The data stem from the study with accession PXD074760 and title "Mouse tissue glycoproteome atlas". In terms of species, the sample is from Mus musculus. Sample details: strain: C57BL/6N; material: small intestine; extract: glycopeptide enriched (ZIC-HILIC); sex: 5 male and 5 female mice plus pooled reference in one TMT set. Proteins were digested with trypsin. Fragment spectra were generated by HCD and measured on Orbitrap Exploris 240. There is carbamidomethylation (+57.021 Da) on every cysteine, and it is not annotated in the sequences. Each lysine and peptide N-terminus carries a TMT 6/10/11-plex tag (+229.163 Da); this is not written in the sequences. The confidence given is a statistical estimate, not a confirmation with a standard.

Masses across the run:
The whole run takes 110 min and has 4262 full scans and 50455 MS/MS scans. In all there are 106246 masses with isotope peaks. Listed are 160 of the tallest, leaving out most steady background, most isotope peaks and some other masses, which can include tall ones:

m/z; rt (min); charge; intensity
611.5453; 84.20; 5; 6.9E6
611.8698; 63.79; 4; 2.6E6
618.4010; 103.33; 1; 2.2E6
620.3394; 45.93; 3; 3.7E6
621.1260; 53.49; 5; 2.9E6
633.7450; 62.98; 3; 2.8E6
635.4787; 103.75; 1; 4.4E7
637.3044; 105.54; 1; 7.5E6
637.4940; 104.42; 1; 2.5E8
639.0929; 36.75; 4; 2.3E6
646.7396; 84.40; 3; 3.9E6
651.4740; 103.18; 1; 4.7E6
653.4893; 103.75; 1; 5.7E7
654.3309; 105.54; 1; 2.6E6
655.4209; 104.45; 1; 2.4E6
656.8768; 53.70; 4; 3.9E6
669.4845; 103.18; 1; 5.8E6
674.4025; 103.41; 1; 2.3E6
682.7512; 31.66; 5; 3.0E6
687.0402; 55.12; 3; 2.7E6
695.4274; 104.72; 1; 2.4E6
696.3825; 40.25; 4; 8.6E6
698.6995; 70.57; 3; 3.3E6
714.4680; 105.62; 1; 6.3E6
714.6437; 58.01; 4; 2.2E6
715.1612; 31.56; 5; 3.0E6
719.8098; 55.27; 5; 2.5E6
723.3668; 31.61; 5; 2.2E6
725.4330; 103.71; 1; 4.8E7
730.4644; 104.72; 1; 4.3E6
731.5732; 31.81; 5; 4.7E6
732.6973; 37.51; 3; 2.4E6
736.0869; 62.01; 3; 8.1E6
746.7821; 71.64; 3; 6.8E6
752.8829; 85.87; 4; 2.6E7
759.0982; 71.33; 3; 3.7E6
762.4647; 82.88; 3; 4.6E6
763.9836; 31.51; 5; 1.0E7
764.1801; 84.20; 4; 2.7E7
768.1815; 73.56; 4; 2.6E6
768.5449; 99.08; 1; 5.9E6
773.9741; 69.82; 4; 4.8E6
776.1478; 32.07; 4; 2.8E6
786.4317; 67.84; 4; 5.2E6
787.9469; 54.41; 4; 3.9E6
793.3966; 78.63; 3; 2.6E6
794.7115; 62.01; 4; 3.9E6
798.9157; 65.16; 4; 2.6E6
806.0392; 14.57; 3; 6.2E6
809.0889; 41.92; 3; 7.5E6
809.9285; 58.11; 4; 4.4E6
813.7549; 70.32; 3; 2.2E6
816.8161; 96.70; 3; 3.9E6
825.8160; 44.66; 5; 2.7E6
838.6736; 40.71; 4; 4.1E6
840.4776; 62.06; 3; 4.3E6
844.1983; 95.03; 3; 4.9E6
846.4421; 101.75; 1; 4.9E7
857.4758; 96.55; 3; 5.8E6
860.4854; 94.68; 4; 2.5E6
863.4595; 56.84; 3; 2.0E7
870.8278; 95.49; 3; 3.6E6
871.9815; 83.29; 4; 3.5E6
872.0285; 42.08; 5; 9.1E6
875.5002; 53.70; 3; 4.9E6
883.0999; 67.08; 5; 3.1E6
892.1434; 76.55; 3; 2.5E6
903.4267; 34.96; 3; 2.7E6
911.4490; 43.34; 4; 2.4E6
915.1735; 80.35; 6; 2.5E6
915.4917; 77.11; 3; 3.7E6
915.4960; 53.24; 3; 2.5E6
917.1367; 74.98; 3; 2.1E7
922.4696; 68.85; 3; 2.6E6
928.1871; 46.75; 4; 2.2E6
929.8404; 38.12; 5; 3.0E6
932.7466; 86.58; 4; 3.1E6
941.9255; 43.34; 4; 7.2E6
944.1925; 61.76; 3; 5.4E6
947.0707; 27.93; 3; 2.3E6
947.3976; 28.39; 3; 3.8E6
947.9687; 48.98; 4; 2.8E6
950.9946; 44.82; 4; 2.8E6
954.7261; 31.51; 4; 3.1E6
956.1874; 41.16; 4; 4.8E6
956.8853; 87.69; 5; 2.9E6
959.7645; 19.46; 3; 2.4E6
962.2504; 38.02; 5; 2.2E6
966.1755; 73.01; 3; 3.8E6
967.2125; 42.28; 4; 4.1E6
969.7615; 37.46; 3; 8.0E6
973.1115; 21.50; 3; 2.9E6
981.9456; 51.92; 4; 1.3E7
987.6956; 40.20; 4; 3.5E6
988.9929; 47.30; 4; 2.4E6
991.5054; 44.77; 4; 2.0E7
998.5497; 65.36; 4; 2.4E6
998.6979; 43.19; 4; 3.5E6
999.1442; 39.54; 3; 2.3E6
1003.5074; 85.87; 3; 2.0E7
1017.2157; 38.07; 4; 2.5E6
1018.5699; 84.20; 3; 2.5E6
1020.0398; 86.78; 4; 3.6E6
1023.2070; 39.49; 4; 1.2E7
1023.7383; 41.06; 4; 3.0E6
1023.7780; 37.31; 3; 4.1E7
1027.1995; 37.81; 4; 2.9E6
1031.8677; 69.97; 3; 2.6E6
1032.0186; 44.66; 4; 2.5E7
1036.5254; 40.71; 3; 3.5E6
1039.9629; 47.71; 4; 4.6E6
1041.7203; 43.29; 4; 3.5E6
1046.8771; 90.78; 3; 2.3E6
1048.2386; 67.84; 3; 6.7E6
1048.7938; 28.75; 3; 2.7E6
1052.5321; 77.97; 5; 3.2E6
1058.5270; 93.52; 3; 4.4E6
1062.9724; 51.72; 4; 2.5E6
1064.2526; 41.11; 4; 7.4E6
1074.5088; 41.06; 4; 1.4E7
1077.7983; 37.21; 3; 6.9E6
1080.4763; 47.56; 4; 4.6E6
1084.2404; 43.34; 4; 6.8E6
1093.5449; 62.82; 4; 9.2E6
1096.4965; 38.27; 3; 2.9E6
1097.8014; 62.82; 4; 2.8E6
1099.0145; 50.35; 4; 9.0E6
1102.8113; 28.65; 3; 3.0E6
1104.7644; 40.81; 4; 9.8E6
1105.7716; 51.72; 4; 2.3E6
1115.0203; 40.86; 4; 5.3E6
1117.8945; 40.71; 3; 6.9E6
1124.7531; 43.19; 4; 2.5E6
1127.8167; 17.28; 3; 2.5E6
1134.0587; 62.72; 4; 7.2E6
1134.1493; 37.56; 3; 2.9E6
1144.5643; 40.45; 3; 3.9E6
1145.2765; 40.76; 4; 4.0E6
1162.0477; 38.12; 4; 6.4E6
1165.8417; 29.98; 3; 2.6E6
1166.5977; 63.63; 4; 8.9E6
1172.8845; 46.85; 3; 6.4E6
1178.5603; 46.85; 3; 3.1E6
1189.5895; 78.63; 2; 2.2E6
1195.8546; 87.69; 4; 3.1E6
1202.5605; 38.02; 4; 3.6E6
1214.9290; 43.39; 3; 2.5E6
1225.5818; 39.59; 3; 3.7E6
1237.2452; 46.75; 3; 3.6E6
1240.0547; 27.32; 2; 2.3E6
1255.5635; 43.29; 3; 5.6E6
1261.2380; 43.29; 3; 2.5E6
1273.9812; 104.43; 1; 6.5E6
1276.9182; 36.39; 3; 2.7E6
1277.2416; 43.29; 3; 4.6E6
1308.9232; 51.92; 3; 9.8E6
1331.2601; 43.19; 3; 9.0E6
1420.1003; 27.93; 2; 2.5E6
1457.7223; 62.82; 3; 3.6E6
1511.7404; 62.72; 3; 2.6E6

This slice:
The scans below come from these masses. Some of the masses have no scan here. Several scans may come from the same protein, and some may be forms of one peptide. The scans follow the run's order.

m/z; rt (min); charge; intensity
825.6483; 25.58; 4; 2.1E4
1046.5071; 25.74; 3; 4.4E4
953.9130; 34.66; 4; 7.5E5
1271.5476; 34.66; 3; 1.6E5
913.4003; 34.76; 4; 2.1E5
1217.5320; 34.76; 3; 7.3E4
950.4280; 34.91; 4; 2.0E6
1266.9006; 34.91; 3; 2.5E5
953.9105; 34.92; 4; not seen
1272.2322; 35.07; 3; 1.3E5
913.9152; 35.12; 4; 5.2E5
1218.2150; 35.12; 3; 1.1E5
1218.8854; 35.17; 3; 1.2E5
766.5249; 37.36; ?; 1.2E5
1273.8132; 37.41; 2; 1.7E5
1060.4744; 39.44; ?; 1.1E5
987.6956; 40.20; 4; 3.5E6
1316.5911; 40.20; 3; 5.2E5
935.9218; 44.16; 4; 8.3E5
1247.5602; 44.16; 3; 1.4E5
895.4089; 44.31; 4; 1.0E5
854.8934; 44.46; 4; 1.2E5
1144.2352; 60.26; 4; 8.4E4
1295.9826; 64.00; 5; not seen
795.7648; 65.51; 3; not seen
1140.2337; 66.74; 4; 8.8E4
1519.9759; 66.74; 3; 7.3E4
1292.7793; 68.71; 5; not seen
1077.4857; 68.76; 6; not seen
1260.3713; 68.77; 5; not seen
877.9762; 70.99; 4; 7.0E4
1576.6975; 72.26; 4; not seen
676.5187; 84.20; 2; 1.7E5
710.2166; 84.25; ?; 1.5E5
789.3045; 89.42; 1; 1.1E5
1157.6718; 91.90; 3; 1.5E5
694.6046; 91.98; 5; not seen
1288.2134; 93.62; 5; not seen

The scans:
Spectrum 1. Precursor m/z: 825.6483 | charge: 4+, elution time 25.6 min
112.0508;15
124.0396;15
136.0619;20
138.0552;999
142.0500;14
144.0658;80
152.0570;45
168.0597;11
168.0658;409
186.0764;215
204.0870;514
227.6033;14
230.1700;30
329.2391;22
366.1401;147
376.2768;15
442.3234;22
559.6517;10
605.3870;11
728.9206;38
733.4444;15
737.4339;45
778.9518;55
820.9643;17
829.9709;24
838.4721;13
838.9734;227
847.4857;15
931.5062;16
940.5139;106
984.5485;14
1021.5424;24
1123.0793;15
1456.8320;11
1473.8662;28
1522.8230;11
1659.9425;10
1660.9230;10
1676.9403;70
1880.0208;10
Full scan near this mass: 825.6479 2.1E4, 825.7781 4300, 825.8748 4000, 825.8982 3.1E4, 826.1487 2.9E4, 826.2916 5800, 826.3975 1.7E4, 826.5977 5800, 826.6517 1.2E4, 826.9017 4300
Peptide: VIYQNHNK carrying about 1826 Da of N-glycan of unsettled composition (high)
Protein: Neural cell adhesion molecule L1 (L1cam, P11627)
Labelled peaks:
138.0552 → oxonium HexNAc fragment
144.0658 → oxonium HexNAc fragment
168.0658 → oxonium HexNAc-2H2O
186.0764 → oxonium HexNAc-H2O
204.0870 → oxonium HexNAc
230.1700 → tag ion
329.2391 → b(1)
366.1401 → oxonium HexHexNAc
376.2768 → y(1)
442.3234 → b(2)
559.6517 → Y1 3+
605.3870 → b(3)
733.4444 → b(4)
737.4339 → Y0 2+
838.9734 → Y1 2+
847.4857 → b(5)
940.5139 → Y2 2+
984.5485 → b(6)
1021.5424 → Y3 2+
1473.8662 → Y0
1676.9403 → Y1
1880.0208 → Y2

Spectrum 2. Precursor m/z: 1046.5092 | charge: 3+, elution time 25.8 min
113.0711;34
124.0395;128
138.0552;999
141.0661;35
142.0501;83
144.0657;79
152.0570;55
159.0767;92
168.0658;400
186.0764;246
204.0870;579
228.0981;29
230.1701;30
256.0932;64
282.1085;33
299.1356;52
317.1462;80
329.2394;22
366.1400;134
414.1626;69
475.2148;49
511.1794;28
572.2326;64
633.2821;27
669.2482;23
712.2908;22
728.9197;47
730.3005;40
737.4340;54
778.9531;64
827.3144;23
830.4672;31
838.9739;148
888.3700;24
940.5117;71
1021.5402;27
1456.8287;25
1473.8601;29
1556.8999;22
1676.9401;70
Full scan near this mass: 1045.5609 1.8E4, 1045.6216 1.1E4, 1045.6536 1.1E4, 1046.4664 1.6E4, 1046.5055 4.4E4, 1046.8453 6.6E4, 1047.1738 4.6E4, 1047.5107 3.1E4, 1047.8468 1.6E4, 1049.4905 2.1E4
Peptide: unassigned

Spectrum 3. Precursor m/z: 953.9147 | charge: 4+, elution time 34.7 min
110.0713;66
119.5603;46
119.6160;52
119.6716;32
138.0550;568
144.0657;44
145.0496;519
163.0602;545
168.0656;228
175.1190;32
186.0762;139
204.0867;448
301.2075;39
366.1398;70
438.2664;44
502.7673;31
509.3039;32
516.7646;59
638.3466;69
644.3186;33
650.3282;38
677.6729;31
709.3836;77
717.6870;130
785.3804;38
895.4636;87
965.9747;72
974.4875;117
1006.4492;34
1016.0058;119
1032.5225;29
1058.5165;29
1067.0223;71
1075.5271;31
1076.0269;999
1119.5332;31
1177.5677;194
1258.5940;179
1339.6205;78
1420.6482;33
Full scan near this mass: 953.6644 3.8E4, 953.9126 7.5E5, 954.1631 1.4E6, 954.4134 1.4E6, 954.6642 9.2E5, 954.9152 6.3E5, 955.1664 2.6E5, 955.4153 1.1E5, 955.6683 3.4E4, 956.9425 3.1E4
Peptide: AHAEAWHLYNSTYR with an N-glycan of about 1865 Da, composition not settled (high)
Protein: Lactase/phlorizin hydrolase (Lct, F8VPT3)
Labelled peaks:
110.0713 → immonium H
138.0550 → oxonium HexNAc fragment
144.0657 → oxonium HexNAc fragment
168.0656 → oxonium HexNAc-2H2O
175.1190 → y(1)
186.0762 → oxonium HexNAc-H2O
204.0867 → oxonium HexNAc
301.2075 → b(1)
366.1398 → oxonium HexHexNAc
438.2664 → b(2)
509.3039 → b(3)
516.7646 → b(7) 2+
638.3466 → b(4)
709.3836 → b(5)
717.6870 → Y1 3+
785.3804 → Y2 3+
895.4636 → b(6)
974.4875 → Y0 2+
1032.5225 → b(7)
1076.0269 → Y1 2+
1177.5677 → Y2 2+
1258.5940 → Y3 2+
1339.6205 → Y4 2+
1420.6482 → Y5 2+

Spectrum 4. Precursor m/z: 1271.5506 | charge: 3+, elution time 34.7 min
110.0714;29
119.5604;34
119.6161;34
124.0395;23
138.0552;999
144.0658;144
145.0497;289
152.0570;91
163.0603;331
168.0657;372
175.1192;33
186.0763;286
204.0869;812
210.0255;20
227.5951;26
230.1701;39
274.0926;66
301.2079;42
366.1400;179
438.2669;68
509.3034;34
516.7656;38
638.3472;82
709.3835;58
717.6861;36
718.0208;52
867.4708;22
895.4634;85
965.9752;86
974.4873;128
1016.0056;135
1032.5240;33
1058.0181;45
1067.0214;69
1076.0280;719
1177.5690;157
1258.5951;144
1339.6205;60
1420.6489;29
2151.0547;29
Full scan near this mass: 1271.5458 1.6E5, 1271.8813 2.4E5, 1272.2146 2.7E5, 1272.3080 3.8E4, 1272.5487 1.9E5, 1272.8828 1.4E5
Peptide: AHAEAWHLYNSTYR plus an N-glycan near 1865 Da; its composition is open (high)
Protein: Lactase/phlorizin hydrolase (Lct, F8VPT3)
Labelled peaks:
110.0714 → immonium H
138.0552 → oxonium HexNAc fragment
144.0658 → oxonium HexNAc fragment
168.0657 → oxonium HexNAc-2H2O
175.1192 → y(1)
186.0763 → oxonium HexNAc-H2O
204.0869 → oxonium HexNAc
230.1701 → tag ion
301.2079 → b(1)
366.1400 → oxonium HexHexNAc
438.2669 → b(2)
509.3034 → b(3)
516.7656 → b(7) 2+
638.3472 → b(4)
709.3835 → b(5)
717.6861 → Y1 3+
718.0208 → Y1 3+ isotope
867.4708 → a(6)
895.4634 → b(6)
974.4873 → Y0 2+
1032.5240 → b(7)
1076.0280 → Y1 2+
1177.5690 → Y2 2+
1258.5951 → Y3 2+
1339.6205 → Y4 2+
1420.6489 → Y5 2+
2151.0547 → Y1

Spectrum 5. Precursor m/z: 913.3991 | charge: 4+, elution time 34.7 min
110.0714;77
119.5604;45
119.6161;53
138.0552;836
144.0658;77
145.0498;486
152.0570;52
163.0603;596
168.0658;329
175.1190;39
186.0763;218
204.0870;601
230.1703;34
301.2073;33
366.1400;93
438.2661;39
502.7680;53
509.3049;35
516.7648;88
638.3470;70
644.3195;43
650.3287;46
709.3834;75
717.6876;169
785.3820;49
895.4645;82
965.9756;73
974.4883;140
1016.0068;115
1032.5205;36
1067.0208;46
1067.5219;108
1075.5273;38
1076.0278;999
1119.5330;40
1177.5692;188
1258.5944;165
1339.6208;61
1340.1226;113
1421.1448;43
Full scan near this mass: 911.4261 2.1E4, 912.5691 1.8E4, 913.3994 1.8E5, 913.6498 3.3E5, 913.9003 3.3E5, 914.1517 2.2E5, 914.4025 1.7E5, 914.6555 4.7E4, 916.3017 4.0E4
Peptide: AHAEAWHLYNSTYR, glycosylated (about 1703 Da of glycan, composition uncertain) (high)
Protein: Lactase/phlorizin hydrolase (Lct, F8VPT3)
Labelled peaks:
110.0714 → immonium H
138.0552 → oxonium HexNAc fragment
144.0658 → oxonium HexNAc fragment
168.0658 → oxonium HexNAc-2H2O
175.1190 → y(1)
186.0763 → oxonium HexNAc-H2O
204.0870 → oxonium HexNAc
230.1703 → tag ion
301.2073 → b(1)
366.1400 → oxonium HexHexNAc
438.2661 → b(2)
509.3049 → b(3)
516.7648 → b(7) 2+
638.3470 → b(4)
709.3834 → b(5)
717.6876 → Y1 3+
785.3820 → Y2 3+
895.4645 → b(6)
974.4883 → Y0 2+
1032.5205 → b(7)
1076.0278 → Y1 2+
1177.5692 → Y2 2+
1258.5944 → Y3 2+
1339.6208 → Y4 2+
1340.1226 → Y4 2+ isotope

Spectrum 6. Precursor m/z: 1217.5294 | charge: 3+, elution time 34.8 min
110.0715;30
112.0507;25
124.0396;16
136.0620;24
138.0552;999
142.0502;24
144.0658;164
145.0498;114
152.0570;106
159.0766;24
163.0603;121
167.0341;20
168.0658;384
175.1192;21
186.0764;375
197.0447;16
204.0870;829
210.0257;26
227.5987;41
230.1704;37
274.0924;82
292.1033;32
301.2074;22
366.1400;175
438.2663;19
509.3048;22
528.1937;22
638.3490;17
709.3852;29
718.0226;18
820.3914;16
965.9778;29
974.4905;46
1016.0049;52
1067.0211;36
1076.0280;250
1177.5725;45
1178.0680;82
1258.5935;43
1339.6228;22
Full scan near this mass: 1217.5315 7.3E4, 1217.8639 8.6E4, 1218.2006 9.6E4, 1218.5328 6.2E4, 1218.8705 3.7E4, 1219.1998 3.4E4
Peptide: AHAEAWHLYNSTYR with an N-glycan of about 1703 Da, composition not settled (high)
Protein: Lactase/phlorizin hydrolase (Lct, F8VPT3)
Labelled peaks:
110.0715 → immonium H
138.0552 → oxonium HexNAc fragment
144.0658 → oxonium HexNAc fragment
168.0658 → oxonium HexNAc-2H2O
175.1192 → y(1)
186.0764 → oxonium HexNAc-H2O
204.0870 → oxonium HexNAc
230.1704 → tag ion
301.2074 → b(1)
366.1400 → oxonium HexHexNAc
438.2663 → b(2)
509.3048 → b(3)
528.1937 → oxonium Hex2HexNAc
638.3490 → b(4)
709.3852 → b(5)
974.4905 → Y0 2+
1076.0280 → Y1 2+
1177.5725 → Y2 2+
1178.0680 → Y2 2+ isotope
1258.5935 → Y3 2+
1339.6228 → Y4 2+

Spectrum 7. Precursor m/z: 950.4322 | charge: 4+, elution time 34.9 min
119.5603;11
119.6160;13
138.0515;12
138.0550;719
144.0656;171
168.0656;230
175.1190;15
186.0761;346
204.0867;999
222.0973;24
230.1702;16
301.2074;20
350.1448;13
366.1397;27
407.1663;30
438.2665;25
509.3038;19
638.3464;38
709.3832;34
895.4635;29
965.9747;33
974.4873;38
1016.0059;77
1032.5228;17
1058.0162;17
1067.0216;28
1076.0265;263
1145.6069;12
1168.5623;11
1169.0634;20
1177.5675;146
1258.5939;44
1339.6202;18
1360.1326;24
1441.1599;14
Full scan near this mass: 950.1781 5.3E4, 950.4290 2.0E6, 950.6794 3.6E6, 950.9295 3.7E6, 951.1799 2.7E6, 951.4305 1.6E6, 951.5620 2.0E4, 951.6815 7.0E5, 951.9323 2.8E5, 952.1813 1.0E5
Peptide: AHAEAWHLYNSTYR plus an N-glycan near 1851 Da; its composition is open (high)
Protein: Lactase/phlorizin hydrolase (Lct, F8VPT3)
Labelled peaks:
138.0550 → oxonium HexNAc fragment
144.0656 → oxonium HexNAc fragment
168.0656 → oxonium HexNAc-2H2O
175.1190 → y(1)
186.0761 → oxonium HexNAc-H2O
204.0867 → oxonium HexNAc
230.1702 → tag ion
301.2074 → b(1)
366.1397 → oxonium HexHexNAc
438.2665 → b(2)
509.3038 → b(3)
638.3464 → b(4)
709.3832 → b(5)
895.4635 → b(6)
974.4873 → Y0 2+
1032.5228 → b(7)
1076.0265 → Y1 2+
1145.6069 → b(8)
1177.5675 → Y2 2+
1258.5939 → Y3 2+
1339.6202 → Y4 2+

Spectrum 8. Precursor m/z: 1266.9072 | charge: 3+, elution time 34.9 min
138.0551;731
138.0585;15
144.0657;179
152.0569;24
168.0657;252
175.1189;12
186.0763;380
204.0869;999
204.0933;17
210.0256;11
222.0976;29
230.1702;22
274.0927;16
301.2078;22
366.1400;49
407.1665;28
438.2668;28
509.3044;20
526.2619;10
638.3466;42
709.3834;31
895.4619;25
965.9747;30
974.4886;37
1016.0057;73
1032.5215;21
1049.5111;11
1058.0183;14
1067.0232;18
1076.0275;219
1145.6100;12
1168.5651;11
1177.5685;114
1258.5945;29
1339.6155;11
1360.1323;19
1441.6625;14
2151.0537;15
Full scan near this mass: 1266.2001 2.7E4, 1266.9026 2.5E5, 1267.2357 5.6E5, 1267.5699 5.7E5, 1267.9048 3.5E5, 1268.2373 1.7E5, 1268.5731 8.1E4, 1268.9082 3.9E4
Peptide: AHAEAWHLYNSTYR, glycosylated (about 1851 Da of glycan, composition uncertain) (high)
Protein: Lactase/phlorizin hydrolase (Lct, F8VPT3)
Labelled peaks:
138.0551 → oxonium HexNAc fragment
144.0657 → oxonium HexNAc fragment
168.0657 → oxonium HexNAc-2H2O
175.1189 → y(1)
186.0763 → oxonium HexNAc-H2O
204.0869 → oxonium HexNAc
230.1702 → tag ion
301.2078 → b(1)
366.1400 → oxonium HexHexNAc
438.2668 → b(2)
509.3044 → b(3)
526.2619 → y(4)
638.3466 → b(4)
709.3834 → b(5)
895.4619 → b(6)
974.4886 → Y0 2+
1032.5215 → b(7)
1076.0275 → Y1 2+
1145.6100 → b(8)
1177.5685 → Y2 2+
1258.5945 → Y3 2+
1339.6155 → Y4 2+
2151.0537 → Y1

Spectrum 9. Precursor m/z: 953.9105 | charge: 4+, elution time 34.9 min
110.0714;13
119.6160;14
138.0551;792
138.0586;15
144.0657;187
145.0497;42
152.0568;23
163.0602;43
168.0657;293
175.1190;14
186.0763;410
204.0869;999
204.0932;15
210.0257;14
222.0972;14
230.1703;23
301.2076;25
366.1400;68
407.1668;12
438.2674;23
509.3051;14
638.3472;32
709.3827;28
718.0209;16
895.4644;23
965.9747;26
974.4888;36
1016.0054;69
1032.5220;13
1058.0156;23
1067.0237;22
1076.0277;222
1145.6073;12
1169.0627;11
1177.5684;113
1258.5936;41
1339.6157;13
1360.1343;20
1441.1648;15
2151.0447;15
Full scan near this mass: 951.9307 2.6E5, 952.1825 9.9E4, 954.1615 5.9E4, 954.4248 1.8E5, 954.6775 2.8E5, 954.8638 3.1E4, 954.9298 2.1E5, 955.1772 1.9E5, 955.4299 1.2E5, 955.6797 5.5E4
Peptide: AHAEAWHLYN[Glycan:HexNAc2Hex9]STYR (high)
Protein: Lactase/phlorizin hydrolase (Lct, F8VPT3)
Labelled peaks:
110.0714 → immonium H
138.0551 → oxonium HexNAc fragment
144.0657 → oxonium HexNAc fragment
168.0657 → oxonium HexNAc-2H2O
175.1190 → y(1)
186.0763 → oxonium HexNAc-H2O
204.0869 → oxonium HexNAc
230.1703 → tag ion
301.2076 → b(1)
366.1400 → oxonium HexHexNAc
438.2674 → b(2)
509.3051 → b(3)
638.3472 → b(4)
709.3827 → b(5)
895.4644 → b(6)
974.4888 → Y0 2+
1032.5220 → b(7)
1076.0277 → Y1 2+
1145.6073 → b(8)
1177.5684 → Y2 2+
1258.5936 → Y3 2+
1339.6157 → Y4 2+
2151.0447 → Y1

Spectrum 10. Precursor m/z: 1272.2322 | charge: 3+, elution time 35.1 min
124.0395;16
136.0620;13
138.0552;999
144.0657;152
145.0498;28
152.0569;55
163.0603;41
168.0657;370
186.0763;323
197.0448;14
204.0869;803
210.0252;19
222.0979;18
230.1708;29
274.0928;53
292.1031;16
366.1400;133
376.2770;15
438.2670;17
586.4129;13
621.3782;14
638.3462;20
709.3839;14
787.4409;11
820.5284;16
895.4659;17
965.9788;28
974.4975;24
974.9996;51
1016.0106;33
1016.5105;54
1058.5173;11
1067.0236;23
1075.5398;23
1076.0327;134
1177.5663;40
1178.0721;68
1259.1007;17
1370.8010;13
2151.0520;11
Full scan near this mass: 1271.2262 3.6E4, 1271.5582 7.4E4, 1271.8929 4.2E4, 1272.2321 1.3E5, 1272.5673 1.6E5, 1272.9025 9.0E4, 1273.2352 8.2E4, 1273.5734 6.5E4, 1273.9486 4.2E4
Peptide: AHAEAWHLYNSTYR plus an N-glycan near 1867 Da; its composition is open (high)
Protein: Lactase/phlorizin hydrolase (Lct, F8VPT3)
Labelled peaks:
138.0552 → oxonium HexNAc fragment
144.0657 → oxonium HexNAc fragment
168.0657 → oxonium HexNAc-2H2O
186.0763 → oxonium HexNAc-H2O
204.0869 → oxonium HexNAc
230.1708 → tag ion
366.1400 → oxonium HexHexNAc
438.2670 → b(2)
638.3462 → b(4)
709.3839 → b(5)
895.4659 → b(6)
974.4975 → Y0 2+
974.9996 → Y0 2+ isotope
1076.0327 → Y1 2+
1177.5663 → Y2 2+
1178.0721 → Y2 2+ isotope
2151.0520 → Y1

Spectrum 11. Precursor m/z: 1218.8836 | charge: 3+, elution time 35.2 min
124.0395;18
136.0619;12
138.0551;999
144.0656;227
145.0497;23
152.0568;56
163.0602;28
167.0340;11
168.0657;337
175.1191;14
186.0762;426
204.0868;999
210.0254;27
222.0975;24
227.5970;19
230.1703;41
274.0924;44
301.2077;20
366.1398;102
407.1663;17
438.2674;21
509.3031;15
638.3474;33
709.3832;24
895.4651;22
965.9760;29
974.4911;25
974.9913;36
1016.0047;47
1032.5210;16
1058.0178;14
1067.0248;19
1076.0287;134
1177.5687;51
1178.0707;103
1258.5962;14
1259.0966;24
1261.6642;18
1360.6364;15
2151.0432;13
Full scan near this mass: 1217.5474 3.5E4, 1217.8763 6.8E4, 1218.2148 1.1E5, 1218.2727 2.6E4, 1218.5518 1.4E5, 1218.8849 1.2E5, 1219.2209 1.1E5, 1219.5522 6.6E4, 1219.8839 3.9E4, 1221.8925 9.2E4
Peptide: AHAEAWHLYNSTYR, glycosylated (about 1705 Da of glycan, composition uncertain), taking the precursor as the M+2 isotope peak (high)
Protein: Lactase/phlorizin hydrolase (Lct, F8VPT3)
Labelled peaks:
138.0551 → oxonium HexNAc fragment
144.0656 → oxonium HexNAc fragment
168.0657 → oxonium HexNAc-2H2O
175.1191 → y(1)
186.0762 → oxonium HexNAc-H2O
204.0868 → oxonium HexNAc
230.1703 → tag ion
301.2077 → b(1)
366.1398 → oxonium HexHexNAc
438.2674 → b(2)
509.3031 → b(3)
638.3474 → b(4)
709.3832 → b(5)
895.4651 → b(6)
974.4911 → Y0 2+
974.9913 → Y0 2+ isotope
1032.5210 → b(7)
1076.0287 → Y1 2+
1177.5687 → Y2 2+
1178.0707 → Y2 2+ isotope
1258.5962 → Y3 2+
1259.0966 → Y3 2+ isotope
2151.0432 → Y1

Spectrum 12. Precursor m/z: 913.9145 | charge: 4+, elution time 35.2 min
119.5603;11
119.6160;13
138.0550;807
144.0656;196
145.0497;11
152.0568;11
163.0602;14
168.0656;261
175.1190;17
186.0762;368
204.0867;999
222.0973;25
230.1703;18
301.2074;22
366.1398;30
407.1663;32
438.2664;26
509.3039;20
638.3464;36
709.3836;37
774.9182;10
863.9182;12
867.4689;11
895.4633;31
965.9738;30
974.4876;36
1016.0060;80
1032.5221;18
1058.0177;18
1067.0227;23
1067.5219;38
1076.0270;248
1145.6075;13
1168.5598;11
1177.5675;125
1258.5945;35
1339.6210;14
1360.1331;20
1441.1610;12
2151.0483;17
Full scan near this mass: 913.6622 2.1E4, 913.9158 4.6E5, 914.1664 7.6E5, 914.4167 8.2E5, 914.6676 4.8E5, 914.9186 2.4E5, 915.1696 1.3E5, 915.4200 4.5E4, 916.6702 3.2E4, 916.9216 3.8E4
Peptide: AHAEAWHLYNSTYR carrying about 1705 Da of N-glycan of unsettled composition (high)
Protein: Lactase/phlorizin hydrolase (Lct, F8VPT3)
Labelled peaks:
138.0550 → oxonium HexNAc fragment
144.0656 → oxonium HexNAc fragment
168.0656 → oxonium HexNAc-2H2O
175.1190 → y(1)
186.0762 → oxonium HexNAc-H2O
204.0867 → oxonium HexNAc
230.1703 → tag ion
301.2074 → b(1)
366.1398 → oxonium HexHexNAc
438.2664 → b(2)
509.3039 → b(3)
638.3464 → b(4)
709.3836 → b(5)
867.4689 → a(6)
895.4633 → b(6)
974.4876 → Y0 2+
1032.5221 → b(7)
1076.0270 → Y1 2+
1145.6075 → b(8)
1177.5675 → Y2 2+
1258.5945 → Y3 2+
1339.6210 → Y4 2+
2151.0483 → Y1

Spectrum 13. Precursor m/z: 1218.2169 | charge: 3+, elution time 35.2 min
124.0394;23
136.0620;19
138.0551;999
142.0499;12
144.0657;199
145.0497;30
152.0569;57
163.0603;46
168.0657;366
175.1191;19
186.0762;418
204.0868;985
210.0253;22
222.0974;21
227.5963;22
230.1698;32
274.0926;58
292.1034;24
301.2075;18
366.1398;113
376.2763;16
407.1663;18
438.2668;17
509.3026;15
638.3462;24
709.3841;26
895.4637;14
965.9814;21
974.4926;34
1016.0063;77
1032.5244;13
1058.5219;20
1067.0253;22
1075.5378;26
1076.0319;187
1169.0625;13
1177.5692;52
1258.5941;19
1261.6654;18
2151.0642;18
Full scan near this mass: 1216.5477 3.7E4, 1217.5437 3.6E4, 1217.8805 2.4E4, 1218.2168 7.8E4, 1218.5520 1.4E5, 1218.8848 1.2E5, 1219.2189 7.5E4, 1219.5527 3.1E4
Peptide: AHAEAWHLYNSTYR with an N-glycan of about 1705 Da, composition not settled (high)
Protein: Lactase/phlorizin hydrolase (Lct, F8VPT3)
Labelled peaks:
138.0551 → oxonium HexNAc fragment
144.0657 → oxonium HexNAc fragment
168.0657 → oxonium HexNAc-2H2O
175.1191 → y(1)
186.0762 → oxonium HexNAc-H2O
204.0868 → oxonium HexNAc
230.1698 → tag ion
301.2075 → b(1)
366.1398 → oxonium HexHexNAc
438.2668 → b(2)
509.3026 → b(3)
638.3462 → b(4)
709.3841 → b(5)
895.4637 → b(6)
974.4926 → Y0 2+
1032.5244 → b(7)
1076.0319 → Y1 2+
1177.5692 → Y2 2+
1258.5941 → Y3 2+
2151.0642 → Y1

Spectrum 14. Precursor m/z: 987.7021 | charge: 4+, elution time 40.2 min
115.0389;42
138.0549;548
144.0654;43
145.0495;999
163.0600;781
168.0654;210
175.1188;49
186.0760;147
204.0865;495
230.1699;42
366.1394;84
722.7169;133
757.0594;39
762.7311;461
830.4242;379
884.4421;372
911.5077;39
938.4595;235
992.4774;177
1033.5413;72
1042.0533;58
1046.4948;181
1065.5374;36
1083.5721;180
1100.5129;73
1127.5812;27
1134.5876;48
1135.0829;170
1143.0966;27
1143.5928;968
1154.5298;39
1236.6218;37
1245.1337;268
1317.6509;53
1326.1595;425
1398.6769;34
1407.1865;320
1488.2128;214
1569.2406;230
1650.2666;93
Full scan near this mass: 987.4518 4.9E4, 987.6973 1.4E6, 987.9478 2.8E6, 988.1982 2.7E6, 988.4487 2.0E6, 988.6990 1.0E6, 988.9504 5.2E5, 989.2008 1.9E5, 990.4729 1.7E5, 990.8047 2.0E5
Peptide: WNVGNRSELQHLASSR carrying about 1865 Da of N-glycan of unsettled composition (high)
Protein: Lactase/phlorizin hydrolase (Lct, F8VPT3)
Labelled peaks:
138.0549 → oxonium HexNAc fragment
144.0654 → oxonium HexNAc fragment
168.0654 → oxonium HexNAc-2H2O
175.1188 → y(1)
186.0760 → oxonium HexNAc-H2O
204.0865 → oxonium HexNAc
230.1699 → tag ion
366.1394 → oxonium HexHexNAc
762.7311 → Y1 3+
830.4242 → Y2 3+
884.4421 → Y3 3+
911.5077 → y(8)
938.4595 → Y4 3+
992.4774 → Y5 3+
1042.0533 → Y0 2+
1127.5812 → y(10)
1143.5928 → Y1 2+
1245.1337 → Y2 2+
1326.1595 → Y3 2+
1407.1865 → Y4 2+
1488.2128 → Y5 2+

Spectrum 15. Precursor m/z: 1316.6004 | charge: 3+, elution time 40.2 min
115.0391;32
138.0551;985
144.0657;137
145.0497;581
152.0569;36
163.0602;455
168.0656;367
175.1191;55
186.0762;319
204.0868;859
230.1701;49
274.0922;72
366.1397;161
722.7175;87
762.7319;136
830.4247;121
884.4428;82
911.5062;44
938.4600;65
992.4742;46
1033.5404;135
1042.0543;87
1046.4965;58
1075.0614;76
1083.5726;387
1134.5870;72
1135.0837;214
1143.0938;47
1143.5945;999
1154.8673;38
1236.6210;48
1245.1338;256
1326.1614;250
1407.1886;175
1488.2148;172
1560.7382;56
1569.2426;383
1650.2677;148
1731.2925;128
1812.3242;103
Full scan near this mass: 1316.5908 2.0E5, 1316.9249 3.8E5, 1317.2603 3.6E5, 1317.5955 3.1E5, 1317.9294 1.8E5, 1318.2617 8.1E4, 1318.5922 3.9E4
Peptide: unassigned

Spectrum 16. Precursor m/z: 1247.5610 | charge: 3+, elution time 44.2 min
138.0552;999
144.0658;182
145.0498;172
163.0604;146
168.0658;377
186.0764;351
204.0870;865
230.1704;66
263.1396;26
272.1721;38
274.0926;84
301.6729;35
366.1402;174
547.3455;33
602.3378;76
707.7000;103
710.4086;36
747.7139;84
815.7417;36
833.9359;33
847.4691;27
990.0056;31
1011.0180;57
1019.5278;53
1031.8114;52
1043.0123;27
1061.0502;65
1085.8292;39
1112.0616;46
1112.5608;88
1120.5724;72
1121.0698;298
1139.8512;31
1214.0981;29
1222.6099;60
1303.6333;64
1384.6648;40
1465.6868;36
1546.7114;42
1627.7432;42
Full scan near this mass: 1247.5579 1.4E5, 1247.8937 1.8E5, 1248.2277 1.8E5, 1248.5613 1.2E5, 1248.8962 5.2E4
Peptide: FGLYHVNFNDSSRPR, glycosylated (about 1703 Da of glycan, composition uncertain) (high)
Protein: Lactase/phlorizin hydrolase (Lct, F8VPT3)
Labelled peaks:
138.0552 → oxonium HexNAc fragment
144.0658 → oxonium HexNAc fragment
168.0658 → oxonium HexNAc-2H2O
186.0764 → oxonium HexNAc-H2O
204.0870 → oxonium HexNAc
230.1704 → tag ion
272.1721 → y(2)
301.6729 → y(5) 2+
366.1402 → oxonium HexHexNAc
547.3455 → b(3)
602.3378 → y(5)
710.4086 → b(4)
747.7139 → Y1 3+
847.4691 → b(5)
1019.5278 → Y0 2+
1121.0698 → Y1 2+
1222.6099 → Y2 2+
1303.6333 → Y3 2+
1384.6648 → Y4 2+
1465.6868 → Y5 2+

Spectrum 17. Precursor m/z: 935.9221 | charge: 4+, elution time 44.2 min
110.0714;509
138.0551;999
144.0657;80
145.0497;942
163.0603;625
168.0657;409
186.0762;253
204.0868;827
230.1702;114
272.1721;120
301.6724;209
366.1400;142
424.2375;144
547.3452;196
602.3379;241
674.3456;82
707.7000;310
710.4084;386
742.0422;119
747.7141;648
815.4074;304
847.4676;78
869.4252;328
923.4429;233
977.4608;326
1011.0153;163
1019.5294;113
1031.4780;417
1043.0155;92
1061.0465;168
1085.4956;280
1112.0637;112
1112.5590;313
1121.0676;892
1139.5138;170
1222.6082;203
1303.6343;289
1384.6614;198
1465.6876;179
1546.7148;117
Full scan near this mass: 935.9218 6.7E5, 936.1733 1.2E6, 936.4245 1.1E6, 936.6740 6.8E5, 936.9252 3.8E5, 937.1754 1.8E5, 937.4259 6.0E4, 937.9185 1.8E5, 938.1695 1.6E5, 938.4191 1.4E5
Peptide: FGLYHVNFNDSSRPR plus an N-glycan near 1703 Da; its composition is open (high)
Protein: Lactase/phlorizin hydrolase (Lct, F8VPT3)
Labelled peaks:
110.0714 → immonium H
138.0551 → oxonium HexNAc fragment
144.0657 → oxonium HexNAc fragment
168.0657 → oxonium HexNAc-2H2O
186.0762 → oxonium HexNAc-H2O
204.0868 → oxonium HexNAc
230.1702 → tag ion
272.1721 → y(2)
301.6724 → y(5) 2+
366.1400 → oxonium HexHexNAc
424.2375 → b(5) 2+
547.3452 → b(3)
602.3379 → y(5)
710.4084 → b(4)
747.7141 → Y1 3+
815.4074 → Y2 3+
847.4676 → b(5)
869.4252 → Y3 3+
923.4429 → Y4 3+
977.4608 → Y5 3+
1019.5294 → Y0 2+
1121.0676 → Y1 2+
1222.6082 → Y2 2+
1303.6343 → Y3 2+
1384.6614 → Y4 2+
1465.6876 → Y5 2+

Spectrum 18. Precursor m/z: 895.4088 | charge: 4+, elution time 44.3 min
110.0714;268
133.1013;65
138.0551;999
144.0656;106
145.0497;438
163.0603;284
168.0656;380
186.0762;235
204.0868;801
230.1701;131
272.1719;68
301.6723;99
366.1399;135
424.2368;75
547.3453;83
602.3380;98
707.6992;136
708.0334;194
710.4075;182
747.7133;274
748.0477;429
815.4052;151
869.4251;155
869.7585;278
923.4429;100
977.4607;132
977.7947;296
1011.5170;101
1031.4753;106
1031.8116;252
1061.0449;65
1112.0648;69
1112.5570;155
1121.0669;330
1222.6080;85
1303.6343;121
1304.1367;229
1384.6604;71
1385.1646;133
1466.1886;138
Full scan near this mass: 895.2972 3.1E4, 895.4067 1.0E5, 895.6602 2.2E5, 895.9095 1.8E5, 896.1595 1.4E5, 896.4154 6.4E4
Peptide: FGLYHVNFNDSSRPR plus an N-glycan near 1541 Da; its composition is open (high)
Protein: Lactase/phlorizin hydrolase (Lct, F8VPT3)
Labelled peaks:
110.0714 → immonium H
138.0551 → oxonium HexNAc fragment
144.0656 → oxonium HexNAc fragment
168.0656 → oxonium HexNAc-2H2O
186.0762 → oxonium HexNAc-H2O
204.0868 → oxonium HexNAc
230.1701 → tag ion
272.1719 → y(2)
301.6723 → y(5) 2+
366.1399 → oxonium HexHexNAc
424.2368 → b(5) 2+
547.3453 → b(3)
602.3380 → y(5)
710.4075 → b(4)
747.7133 → Y1 3+
748.0477 → Y1 3+ isotope
815.4052 → Y2 3+
869.4251 → Y3 3+
869.7585 → Y3 3+ isotope
923.4429 → Y4 3+
977.4607 → Y5 3+
977.7947 → Y5 3+ isotope
1121.0669 → Y1 2+
1222.6080 → Y2 2+
1303.6343 → Y3 2+
1304.1367 → Y3 2+ isotope
1384.6604 → Y4 2+
1385.1646 → Y4 2+ isotope

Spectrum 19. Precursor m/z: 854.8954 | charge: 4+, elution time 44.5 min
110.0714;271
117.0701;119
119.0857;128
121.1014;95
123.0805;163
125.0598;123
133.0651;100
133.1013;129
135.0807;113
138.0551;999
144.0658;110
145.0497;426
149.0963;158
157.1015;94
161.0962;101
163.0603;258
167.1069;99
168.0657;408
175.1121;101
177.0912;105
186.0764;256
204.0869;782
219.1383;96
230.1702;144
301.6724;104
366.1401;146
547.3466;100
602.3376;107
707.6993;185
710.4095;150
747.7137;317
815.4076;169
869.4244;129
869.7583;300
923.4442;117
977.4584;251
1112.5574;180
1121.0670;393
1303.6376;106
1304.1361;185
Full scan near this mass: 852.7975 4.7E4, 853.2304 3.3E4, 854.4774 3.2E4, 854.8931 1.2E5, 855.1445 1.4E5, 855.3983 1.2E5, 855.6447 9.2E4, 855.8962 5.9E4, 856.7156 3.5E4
Peptide: FGLYHVNFNDSSRPR, glycosylated (about 1379 Da of glycan, composition uncertain) (high)
Protein: Lactase/phlorizin hydrolase (Lct, F8VPT3)
Labelled peaks:
110.0714 → immonium H
138.0551 → oxonium HexNAc fragment
144.0658 → oxonium HexNAc fragment
168.0657 → oxonium HexNAc-2H2O
186.0764 → oxonium HexNAc-H2O
204.0869 → oxonium HexNAc
230.1702 → tag ion
301.6724 → y(5) 2+
366.1401 → oxonium HexHexNAc
547.3466 → b(3)
602.3376 → y(5)
710.4095 → b(4)
747.7137 → Y1 3+
815.4076 → Y2 3+
869.4244 → Y3 3+
869.7583 → Y3 3+ isotope
923.4442 → Y4 3+
977.4584 → Y5 3+
1121.0670 → Y1 2+
1303.6376 → Y3 2+
1304.1361 → Y3 2+ isotope

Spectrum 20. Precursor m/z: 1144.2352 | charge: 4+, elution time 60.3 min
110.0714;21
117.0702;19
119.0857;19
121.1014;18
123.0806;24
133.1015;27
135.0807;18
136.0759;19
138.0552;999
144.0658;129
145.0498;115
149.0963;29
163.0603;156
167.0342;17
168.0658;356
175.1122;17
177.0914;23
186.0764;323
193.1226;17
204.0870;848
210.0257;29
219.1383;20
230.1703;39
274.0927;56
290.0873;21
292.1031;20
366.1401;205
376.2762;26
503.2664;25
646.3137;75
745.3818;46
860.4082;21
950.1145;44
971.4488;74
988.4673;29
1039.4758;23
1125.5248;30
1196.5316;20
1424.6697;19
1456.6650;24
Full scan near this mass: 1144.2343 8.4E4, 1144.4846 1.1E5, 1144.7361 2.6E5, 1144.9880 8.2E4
Peptide: no reliable match

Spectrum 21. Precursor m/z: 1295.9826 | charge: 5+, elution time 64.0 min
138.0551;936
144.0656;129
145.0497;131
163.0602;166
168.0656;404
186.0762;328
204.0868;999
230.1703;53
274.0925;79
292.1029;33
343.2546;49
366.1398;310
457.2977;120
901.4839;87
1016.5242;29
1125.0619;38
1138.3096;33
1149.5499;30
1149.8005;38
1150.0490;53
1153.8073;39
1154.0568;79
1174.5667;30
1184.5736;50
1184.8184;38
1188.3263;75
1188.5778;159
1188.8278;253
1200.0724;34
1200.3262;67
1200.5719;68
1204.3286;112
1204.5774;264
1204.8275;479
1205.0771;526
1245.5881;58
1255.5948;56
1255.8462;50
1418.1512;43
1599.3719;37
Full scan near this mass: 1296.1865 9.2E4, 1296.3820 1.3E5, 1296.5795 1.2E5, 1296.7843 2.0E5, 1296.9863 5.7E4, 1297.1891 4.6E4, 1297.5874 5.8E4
Peptide: unassigned

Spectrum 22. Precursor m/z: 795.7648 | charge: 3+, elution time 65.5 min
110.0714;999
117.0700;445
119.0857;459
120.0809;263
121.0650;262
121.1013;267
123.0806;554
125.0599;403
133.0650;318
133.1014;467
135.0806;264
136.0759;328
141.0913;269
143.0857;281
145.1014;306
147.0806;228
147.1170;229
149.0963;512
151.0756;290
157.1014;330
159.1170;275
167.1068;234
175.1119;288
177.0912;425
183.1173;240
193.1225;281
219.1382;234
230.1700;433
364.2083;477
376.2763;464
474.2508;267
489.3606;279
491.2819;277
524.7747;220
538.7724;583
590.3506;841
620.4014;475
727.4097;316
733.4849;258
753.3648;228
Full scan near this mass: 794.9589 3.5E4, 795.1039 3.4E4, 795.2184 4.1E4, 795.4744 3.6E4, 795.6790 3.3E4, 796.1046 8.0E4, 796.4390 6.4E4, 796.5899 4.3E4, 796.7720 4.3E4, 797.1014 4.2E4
Peptide: GGFVHYGEVTNDFIMLK (very high)
Protein: Large ribosomal subunit protein uL3 (Rpl3, P27659)
Labelled peaks:
110.0714 → immonium H
120.0809 → immonium F
136.0759 → immonium Y
230.1700 → tag ion
364.2083 → b(5) 2+
376.2763 → y(1)
474.2508 → b(7) 2+
489.3606 → y(2)
491.2819 → b(3)
538.7724 → b(8) 2+
590.3506 → b(4)
620.4014 → y(3)
727.4097 → b(5)
733.4849 → y(4)
753.3648 → b(12) 2+

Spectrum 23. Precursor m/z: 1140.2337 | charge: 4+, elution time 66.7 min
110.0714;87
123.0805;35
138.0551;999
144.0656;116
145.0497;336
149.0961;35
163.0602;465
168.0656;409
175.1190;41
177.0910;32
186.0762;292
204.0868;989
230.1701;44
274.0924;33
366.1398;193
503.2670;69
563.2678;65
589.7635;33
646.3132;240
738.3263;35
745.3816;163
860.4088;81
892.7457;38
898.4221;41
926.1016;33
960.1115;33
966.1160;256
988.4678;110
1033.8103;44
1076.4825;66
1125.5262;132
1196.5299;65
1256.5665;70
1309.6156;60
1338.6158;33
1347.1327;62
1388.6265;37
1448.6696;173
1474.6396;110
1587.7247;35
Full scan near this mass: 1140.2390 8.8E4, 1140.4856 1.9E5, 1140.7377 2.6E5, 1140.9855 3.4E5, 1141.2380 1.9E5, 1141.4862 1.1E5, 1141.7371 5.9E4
Peptide: ASDMN[Glycan:HexNAc2Hex9]SSALISMMHQDVPWGMR (high)
Protein: Lactase/phlorizin hydrolase (Lct, F8VPT3)
Labelled peaks:
110.0714 → immonium H
138.0551 → oxonium HexNAc fragment
144.0656 → oxonium HexNAc fragment
168.0656 → oxonium HexNAc-2H2O
175.1190 → y(1)
186.0762 → oxonium HexNAc-H2O
204.0868 → oxonium HexNAc
230.1701 → tag ion
366.1398 → oxonium HexHexNAc
503.2670 → b(3)
563.2678 → y(9) 2+
646.3132 → y(5)
745.3816 → y(6)
860.4088 → y(7)
898.4221 → Y0 3+
966.1160 → Y1 3+
988.4678 → y(8)
1033.8103 → Y2 3+
1125.5262 → y(9)
1256.5665 → y(10)
1347.1327 → Y0 2+
1448.6696 → Y1 2+
1474.6396 → y(12)
1587.7247 → y(13)

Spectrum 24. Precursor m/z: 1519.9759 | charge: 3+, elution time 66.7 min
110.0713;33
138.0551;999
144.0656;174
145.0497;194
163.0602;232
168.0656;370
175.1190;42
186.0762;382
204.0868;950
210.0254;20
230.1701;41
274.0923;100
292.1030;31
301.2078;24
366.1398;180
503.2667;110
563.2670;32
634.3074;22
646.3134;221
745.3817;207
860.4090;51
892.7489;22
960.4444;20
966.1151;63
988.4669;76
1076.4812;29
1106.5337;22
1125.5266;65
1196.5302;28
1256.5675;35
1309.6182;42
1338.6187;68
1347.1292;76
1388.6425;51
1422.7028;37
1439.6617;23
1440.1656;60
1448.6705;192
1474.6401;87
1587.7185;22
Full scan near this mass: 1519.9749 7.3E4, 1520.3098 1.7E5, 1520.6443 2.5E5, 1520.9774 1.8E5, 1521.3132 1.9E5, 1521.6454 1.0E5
Peptide: ASDMNSSALISMMHQDVPWGMR plus an N-glycan near 1865 Da; its composition is open (high)
Protein: Lactase/phlorizin hydrolase (Lct, F8VPT3)
Labelled peaks:
110.0713 → immonium H
138.0551 → oxonium HexNAc fragment
144.0656 → oxonium HexNAc fragment
168.0656 → oxonium HexNAc-2H2O
175.1190 → y(1)
186.0762 → oxonium HexNAc-H2O
204.0868 → oxonium HexNAc
230.1701 → tag ion
301.2078 → b(1)
366.1398 → oxonium HexHexNAc
503.2667 → b(3)
563.2670 → y(9) 2+
634.3074 → b(4)
646.3134 → y(5)
745.3817 → y(6)
860.4090 → y(7)
966.1151 → Y1 3+
988.4669 → y(8)
1106.5337 → b(9)
1125.5266 → y(9)
1256.5675 → y(10)
1347.1292 → Y0 2+
1448.6705 → Y1 2+
1474.6401 → y(12)
1587.7185 → y(13)

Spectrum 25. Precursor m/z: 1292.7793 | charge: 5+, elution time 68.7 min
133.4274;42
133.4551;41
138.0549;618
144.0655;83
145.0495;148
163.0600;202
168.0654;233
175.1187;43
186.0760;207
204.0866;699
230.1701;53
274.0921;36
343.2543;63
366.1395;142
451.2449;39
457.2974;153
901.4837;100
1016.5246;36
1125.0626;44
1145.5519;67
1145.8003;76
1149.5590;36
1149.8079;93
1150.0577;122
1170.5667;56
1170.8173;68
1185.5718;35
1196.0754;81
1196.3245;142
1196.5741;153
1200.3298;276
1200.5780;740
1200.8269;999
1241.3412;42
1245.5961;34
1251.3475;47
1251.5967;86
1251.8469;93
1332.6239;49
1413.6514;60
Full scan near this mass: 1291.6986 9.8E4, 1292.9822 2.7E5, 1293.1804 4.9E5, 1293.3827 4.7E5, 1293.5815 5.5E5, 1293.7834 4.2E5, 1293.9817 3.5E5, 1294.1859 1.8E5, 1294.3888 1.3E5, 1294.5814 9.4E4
Peptide: LNPPSYDNDMELKASDMN[Glycan:HexNAc2Hex9]SSALISMMHQDVPWGMRR (high)
Protein: Lactase/phlorizin hydrolase (Lct, F8VPT3)
Labelled peaks:
138.0549 → oxonium HexNAc fragment
144.0655 → oxonium HexNAc fragment
168.0654 → oxonium HexNAc-2H2O
175.1187 → y(1)
186.0760 → oxonium HexNAc-H2O
204.0866 → oxonium HexNAc
230.1701 → tag ion
343.2543 → b(1)
366.1395 → oxonium HexHexNAc
451.2449 → y(7) 2+
457.2974 → b(2)
1016.5246 → b(7)
1125.0626 → b(16) 2+
1149.5590 → Y0 4+
1149.8079 → Y0 4+ isotope
1150.0577 → Y0 4+ 2nd isotope
1200.3298 → Y1 4+
1200.5780 → Y1 4+ isotope
1200.8269 → Y1 4+ 2nd isotope
1245.5961 → b(9)

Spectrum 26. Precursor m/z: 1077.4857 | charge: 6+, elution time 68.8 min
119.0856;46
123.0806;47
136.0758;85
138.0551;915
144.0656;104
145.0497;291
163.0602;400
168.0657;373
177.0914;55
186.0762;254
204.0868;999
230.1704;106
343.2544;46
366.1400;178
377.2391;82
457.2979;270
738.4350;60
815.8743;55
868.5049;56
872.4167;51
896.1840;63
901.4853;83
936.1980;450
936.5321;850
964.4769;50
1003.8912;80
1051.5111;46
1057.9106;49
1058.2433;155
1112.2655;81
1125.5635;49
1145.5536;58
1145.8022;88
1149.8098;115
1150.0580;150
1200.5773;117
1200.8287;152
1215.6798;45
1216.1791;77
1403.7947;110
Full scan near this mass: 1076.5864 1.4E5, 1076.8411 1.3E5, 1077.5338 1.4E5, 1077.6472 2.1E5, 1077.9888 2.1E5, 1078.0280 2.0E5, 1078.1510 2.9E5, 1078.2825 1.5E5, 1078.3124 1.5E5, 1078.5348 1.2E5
Peptide: not identified

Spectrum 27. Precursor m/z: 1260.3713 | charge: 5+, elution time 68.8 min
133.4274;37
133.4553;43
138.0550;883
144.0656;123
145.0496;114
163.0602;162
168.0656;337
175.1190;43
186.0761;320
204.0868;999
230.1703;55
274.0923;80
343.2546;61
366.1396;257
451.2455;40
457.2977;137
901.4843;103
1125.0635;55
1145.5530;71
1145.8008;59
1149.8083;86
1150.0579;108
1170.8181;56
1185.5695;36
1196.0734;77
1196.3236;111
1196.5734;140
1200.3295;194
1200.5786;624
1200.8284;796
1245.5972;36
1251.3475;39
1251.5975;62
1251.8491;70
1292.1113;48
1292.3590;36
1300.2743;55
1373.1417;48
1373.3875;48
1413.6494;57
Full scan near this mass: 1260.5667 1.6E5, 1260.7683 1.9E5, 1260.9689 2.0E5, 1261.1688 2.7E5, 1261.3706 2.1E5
Peptide: unassigned

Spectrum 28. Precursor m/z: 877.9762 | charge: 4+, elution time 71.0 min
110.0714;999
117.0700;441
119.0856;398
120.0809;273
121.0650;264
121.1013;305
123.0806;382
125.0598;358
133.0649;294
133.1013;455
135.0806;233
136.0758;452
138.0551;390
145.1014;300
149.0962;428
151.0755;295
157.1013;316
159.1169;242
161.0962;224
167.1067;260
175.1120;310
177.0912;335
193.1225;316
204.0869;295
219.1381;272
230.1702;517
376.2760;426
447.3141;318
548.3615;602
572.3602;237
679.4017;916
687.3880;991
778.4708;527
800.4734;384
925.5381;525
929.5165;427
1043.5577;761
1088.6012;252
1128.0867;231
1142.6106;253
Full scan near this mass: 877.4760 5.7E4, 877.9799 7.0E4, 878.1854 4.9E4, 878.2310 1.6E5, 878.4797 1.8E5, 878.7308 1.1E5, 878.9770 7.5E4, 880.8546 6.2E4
Peptide: ATGIDLENIVYYKDETHYFVMTAK (very high)
Protein: [F-actin]-monooxygenase MICAL1 (Mical1, Q8VDP3)
Labelled peaks:
110.0714 → immonium H
120.0809 → immonium F
136.0758 → immonium Y
230.1702 → tag ion
376.2760 → y(1)
447.3141 → y(2)
548.3615 → y(3)
572.3602 → b(4)
679.4017 → y(4)
687.3880 → b(5)
778.4708 → y(5)
800.4734 → b(6)
925.5381 → y(6)
929.5165 → b(7)
1043.5577 → b(8)
1088.6012 → y(7)
1142.6106 → b(16) 2+

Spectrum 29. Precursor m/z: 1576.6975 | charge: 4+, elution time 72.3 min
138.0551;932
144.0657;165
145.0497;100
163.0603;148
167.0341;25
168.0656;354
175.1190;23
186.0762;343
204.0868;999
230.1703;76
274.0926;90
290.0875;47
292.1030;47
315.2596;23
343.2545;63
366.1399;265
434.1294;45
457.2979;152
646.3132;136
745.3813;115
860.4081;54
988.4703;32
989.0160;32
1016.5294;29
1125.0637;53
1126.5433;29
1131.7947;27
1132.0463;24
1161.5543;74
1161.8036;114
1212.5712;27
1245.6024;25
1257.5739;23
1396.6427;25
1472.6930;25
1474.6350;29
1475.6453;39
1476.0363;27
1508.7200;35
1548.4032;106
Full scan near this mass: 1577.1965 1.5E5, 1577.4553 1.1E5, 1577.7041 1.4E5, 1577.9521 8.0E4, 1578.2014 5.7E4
Peptide: none found

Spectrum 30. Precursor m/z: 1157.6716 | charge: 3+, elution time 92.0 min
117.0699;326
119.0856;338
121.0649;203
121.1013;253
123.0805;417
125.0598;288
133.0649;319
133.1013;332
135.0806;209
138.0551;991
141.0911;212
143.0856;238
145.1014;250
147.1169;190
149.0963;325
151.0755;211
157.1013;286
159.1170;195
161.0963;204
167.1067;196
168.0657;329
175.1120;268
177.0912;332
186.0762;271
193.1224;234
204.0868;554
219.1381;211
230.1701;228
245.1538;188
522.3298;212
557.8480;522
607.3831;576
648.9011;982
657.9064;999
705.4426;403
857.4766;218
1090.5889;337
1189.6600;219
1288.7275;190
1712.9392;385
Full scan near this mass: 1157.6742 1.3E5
Peptide: KEVVEAVTIVETPPMVVVGIVGYVETPR with an M+2 precursor (high)
Protein: Large ribosomal subunit protein uL3 (Rpl3, P27659)
Labelled peaks:
230.1701 → tag ion
522.3298 → b(5) 2+
557.8480 → b(6) 2+
607.3831 → b(7) 2+
648.9011 → b(8)-H2O 2+
657.9064 → b(8) 2+
705.4426 → b(9)-H2O 2+
1090.5889 → y(10)
1189.6600 → y(11)
1288.7275 → y(12)
1712.9392 → y(16)

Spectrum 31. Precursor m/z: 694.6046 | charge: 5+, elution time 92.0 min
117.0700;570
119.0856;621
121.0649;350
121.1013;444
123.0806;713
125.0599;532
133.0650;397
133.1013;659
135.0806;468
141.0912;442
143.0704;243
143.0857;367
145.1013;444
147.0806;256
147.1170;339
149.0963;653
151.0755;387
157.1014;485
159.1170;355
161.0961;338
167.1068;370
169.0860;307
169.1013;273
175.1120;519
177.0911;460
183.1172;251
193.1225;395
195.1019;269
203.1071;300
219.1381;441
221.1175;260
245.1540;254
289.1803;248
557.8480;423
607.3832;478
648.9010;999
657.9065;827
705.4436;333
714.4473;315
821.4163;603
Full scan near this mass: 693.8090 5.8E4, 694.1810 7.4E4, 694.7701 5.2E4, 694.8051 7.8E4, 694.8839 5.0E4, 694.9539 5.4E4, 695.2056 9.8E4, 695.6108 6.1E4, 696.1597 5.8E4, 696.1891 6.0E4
Peptide: KEVVEAVTIVETPPMVVVGIVGYVETPR (low)
Protein: Large ribosomal subunit protein uL3 (Rpl3, P27659), if the peptide is right
Labelled peaks:
557.8480 → b(6) 2+
607.3832 → b(7) 2+
648.9010 → b(8)-H2O 2+
657.9065 → b(8) 2+
705.4436 → b(9)-H2O 2+
714.4473 → b(9) 2+
821.4163 → y(7)

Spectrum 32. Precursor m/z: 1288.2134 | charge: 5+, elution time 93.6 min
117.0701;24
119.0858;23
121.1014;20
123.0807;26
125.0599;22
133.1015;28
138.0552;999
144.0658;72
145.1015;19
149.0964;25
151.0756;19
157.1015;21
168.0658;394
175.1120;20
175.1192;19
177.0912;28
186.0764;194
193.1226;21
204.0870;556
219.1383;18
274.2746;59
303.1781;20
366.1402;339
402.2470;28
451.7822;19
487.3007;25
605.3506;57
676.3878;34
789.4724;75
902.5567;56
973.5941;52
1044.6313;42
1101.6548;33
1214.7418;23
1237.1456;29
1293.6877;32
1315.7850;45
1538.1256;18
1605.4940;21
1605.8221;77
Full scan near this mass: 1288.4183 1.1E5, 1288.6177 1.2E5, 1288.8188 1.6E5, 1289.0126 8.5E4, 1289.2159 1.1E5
Peptide: not identified

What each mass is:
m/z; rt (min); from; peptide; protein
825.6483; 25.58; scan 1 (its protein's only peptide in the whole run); VIYQNHNK, glycosylated (about 1826 Da of glycan, composition uncertain); L1cam (rests on one peptide)
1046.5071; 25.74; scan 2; unlabelled; -
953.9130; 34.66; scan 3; AHAEAWHLYNSTYR with an N-glycan of about 1865 Da, composition not settled; Lct
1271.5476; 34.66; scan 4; AHAEAWHLYNSTYR with an N-glycan of about 1865 Da, composition not settled; Lct
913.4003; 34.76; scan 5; AHAEAWHLYNSTYR, glycosylated (about 1703 Da of glycan, composition uncertain); Lct
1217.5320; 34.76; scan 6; AHAEAWHLYNSTYR, glycosylated (about 1703 Da of glycan, composition uncertain); Lct
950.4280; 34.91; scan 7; AHAEAWHLYNSTYR carrying about 1851 Da of N-glycan of unsettled composition; Lct
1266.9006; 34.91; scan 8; AHAEAWHLYNSTYR, glycosylated (about 1851 Da of glycan, composition uncertain); Lct
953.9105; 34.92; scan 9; AHAEAWHLYN[Glycan:HexNAc2Hex9]STYR; Lct
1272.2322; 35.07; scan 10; AHAEAWHLYNSTYR with an N-glycan of about 1867 Da, composition not settled; Lct
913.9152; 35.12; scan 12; AHAEAWHLYNSTYR, glycosylated (about 1705 Da of glycan, composition uncertain); Lct
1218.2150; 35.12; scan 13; AHAEAWHLYNSTYR carrying about 1705 Da of N-glycan of unsettled composition; Lct
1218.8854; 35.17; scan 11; AHAEAWHLYNSTYR carrying about 1705 Da of N-glycan of unsettled composition, taking the precursor as the M+2 isotope peak; Lct
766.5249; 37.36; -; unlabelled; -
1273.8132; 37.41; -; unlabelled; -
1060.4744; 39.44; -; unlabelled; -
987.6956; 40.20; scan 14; WNVGNRSELQHLASSR plus an N-glycan near 1865 Da; its composition is open; Lct
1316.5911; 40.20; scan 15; unlabelled; -
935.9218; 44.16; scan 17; FGLYHVNFNDSSRPR, glycosylated (about 1703 Da of glycan, composition uncertain); Lct
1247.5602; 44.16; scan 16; FGLYHVNFNDSSRPR, glycosylated (about 1703 Da of glycan, composition uncertain); Lct
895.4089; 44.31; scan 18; FGLYHVNFNDSSRPR, glycosylated (about 1541 Da of glycan, composition uncertain); Lct
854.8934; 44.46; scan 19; FGLYHVNFNDSSRPR with an N-glycan of about 1379 Da, composition not settled; Lct
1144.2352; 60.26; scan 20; unlabelled; -
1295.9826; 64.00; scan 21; unlabelled; -
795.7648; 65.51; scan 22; GGFVHYGEVTNDFIMLK; Rpl3
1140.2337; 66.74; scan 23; ASDMN[Glycan:HexNAc2Hex9]SSALISMMHQDVPWGMR; Lct
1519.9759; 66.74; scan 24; ASDMNSSALISMMHQDVPWGMR with an N-glycan of about 1865 Da, composition not settled; Lct
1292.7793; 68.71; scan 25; LNPPSYDNDMELKASDMN[Glycan:HexNAc2Hex9]SSALISMMHQDVPWGMRR; Lct
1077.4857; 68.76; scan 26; unlabelled; -
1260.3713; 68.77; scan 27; unlabelled; -
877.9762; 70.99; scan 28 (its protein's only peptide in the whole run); ATGIDLENIVYYKDETHYFVMTAK; Mical1 (rests on one peptide)
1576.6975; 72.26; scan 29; unlabelled; -
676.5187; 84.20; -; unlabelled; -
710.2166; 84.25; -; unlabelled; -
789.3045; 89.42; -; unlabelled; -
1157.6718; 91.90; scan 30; KEVVEAVTIVETPPMVVVGIVGYVETPR with an M+2 precursor; Rpl3
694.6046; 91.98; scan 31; KEVVEAVTIVETPPMVVVGIVGYVETPR (uncertain); Rpl3, if the peptide is right
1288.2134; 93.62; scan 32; unlabelled; -

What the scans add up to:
- Scans 3, 4, 5, 6, 7, 8, 9, 10, 11, 12, 13, 14, 16, 17, 18, 19, 23, 24 and 25: 5 peptides of Lactase/phlorizin hydrolase (Lct, F8VPT3). These scans cover residues 817-831, 1173-1188, 1224-1259 and 1578-1591 of its 1931 residues.
- Scans 22 and 30: 2 peptides of Large ribosomal subunit protein uL3 (Rpl3, P27659). These scans cover residues 70-97 and 318-334 of its 403 residues. Scan 31 may belong here too.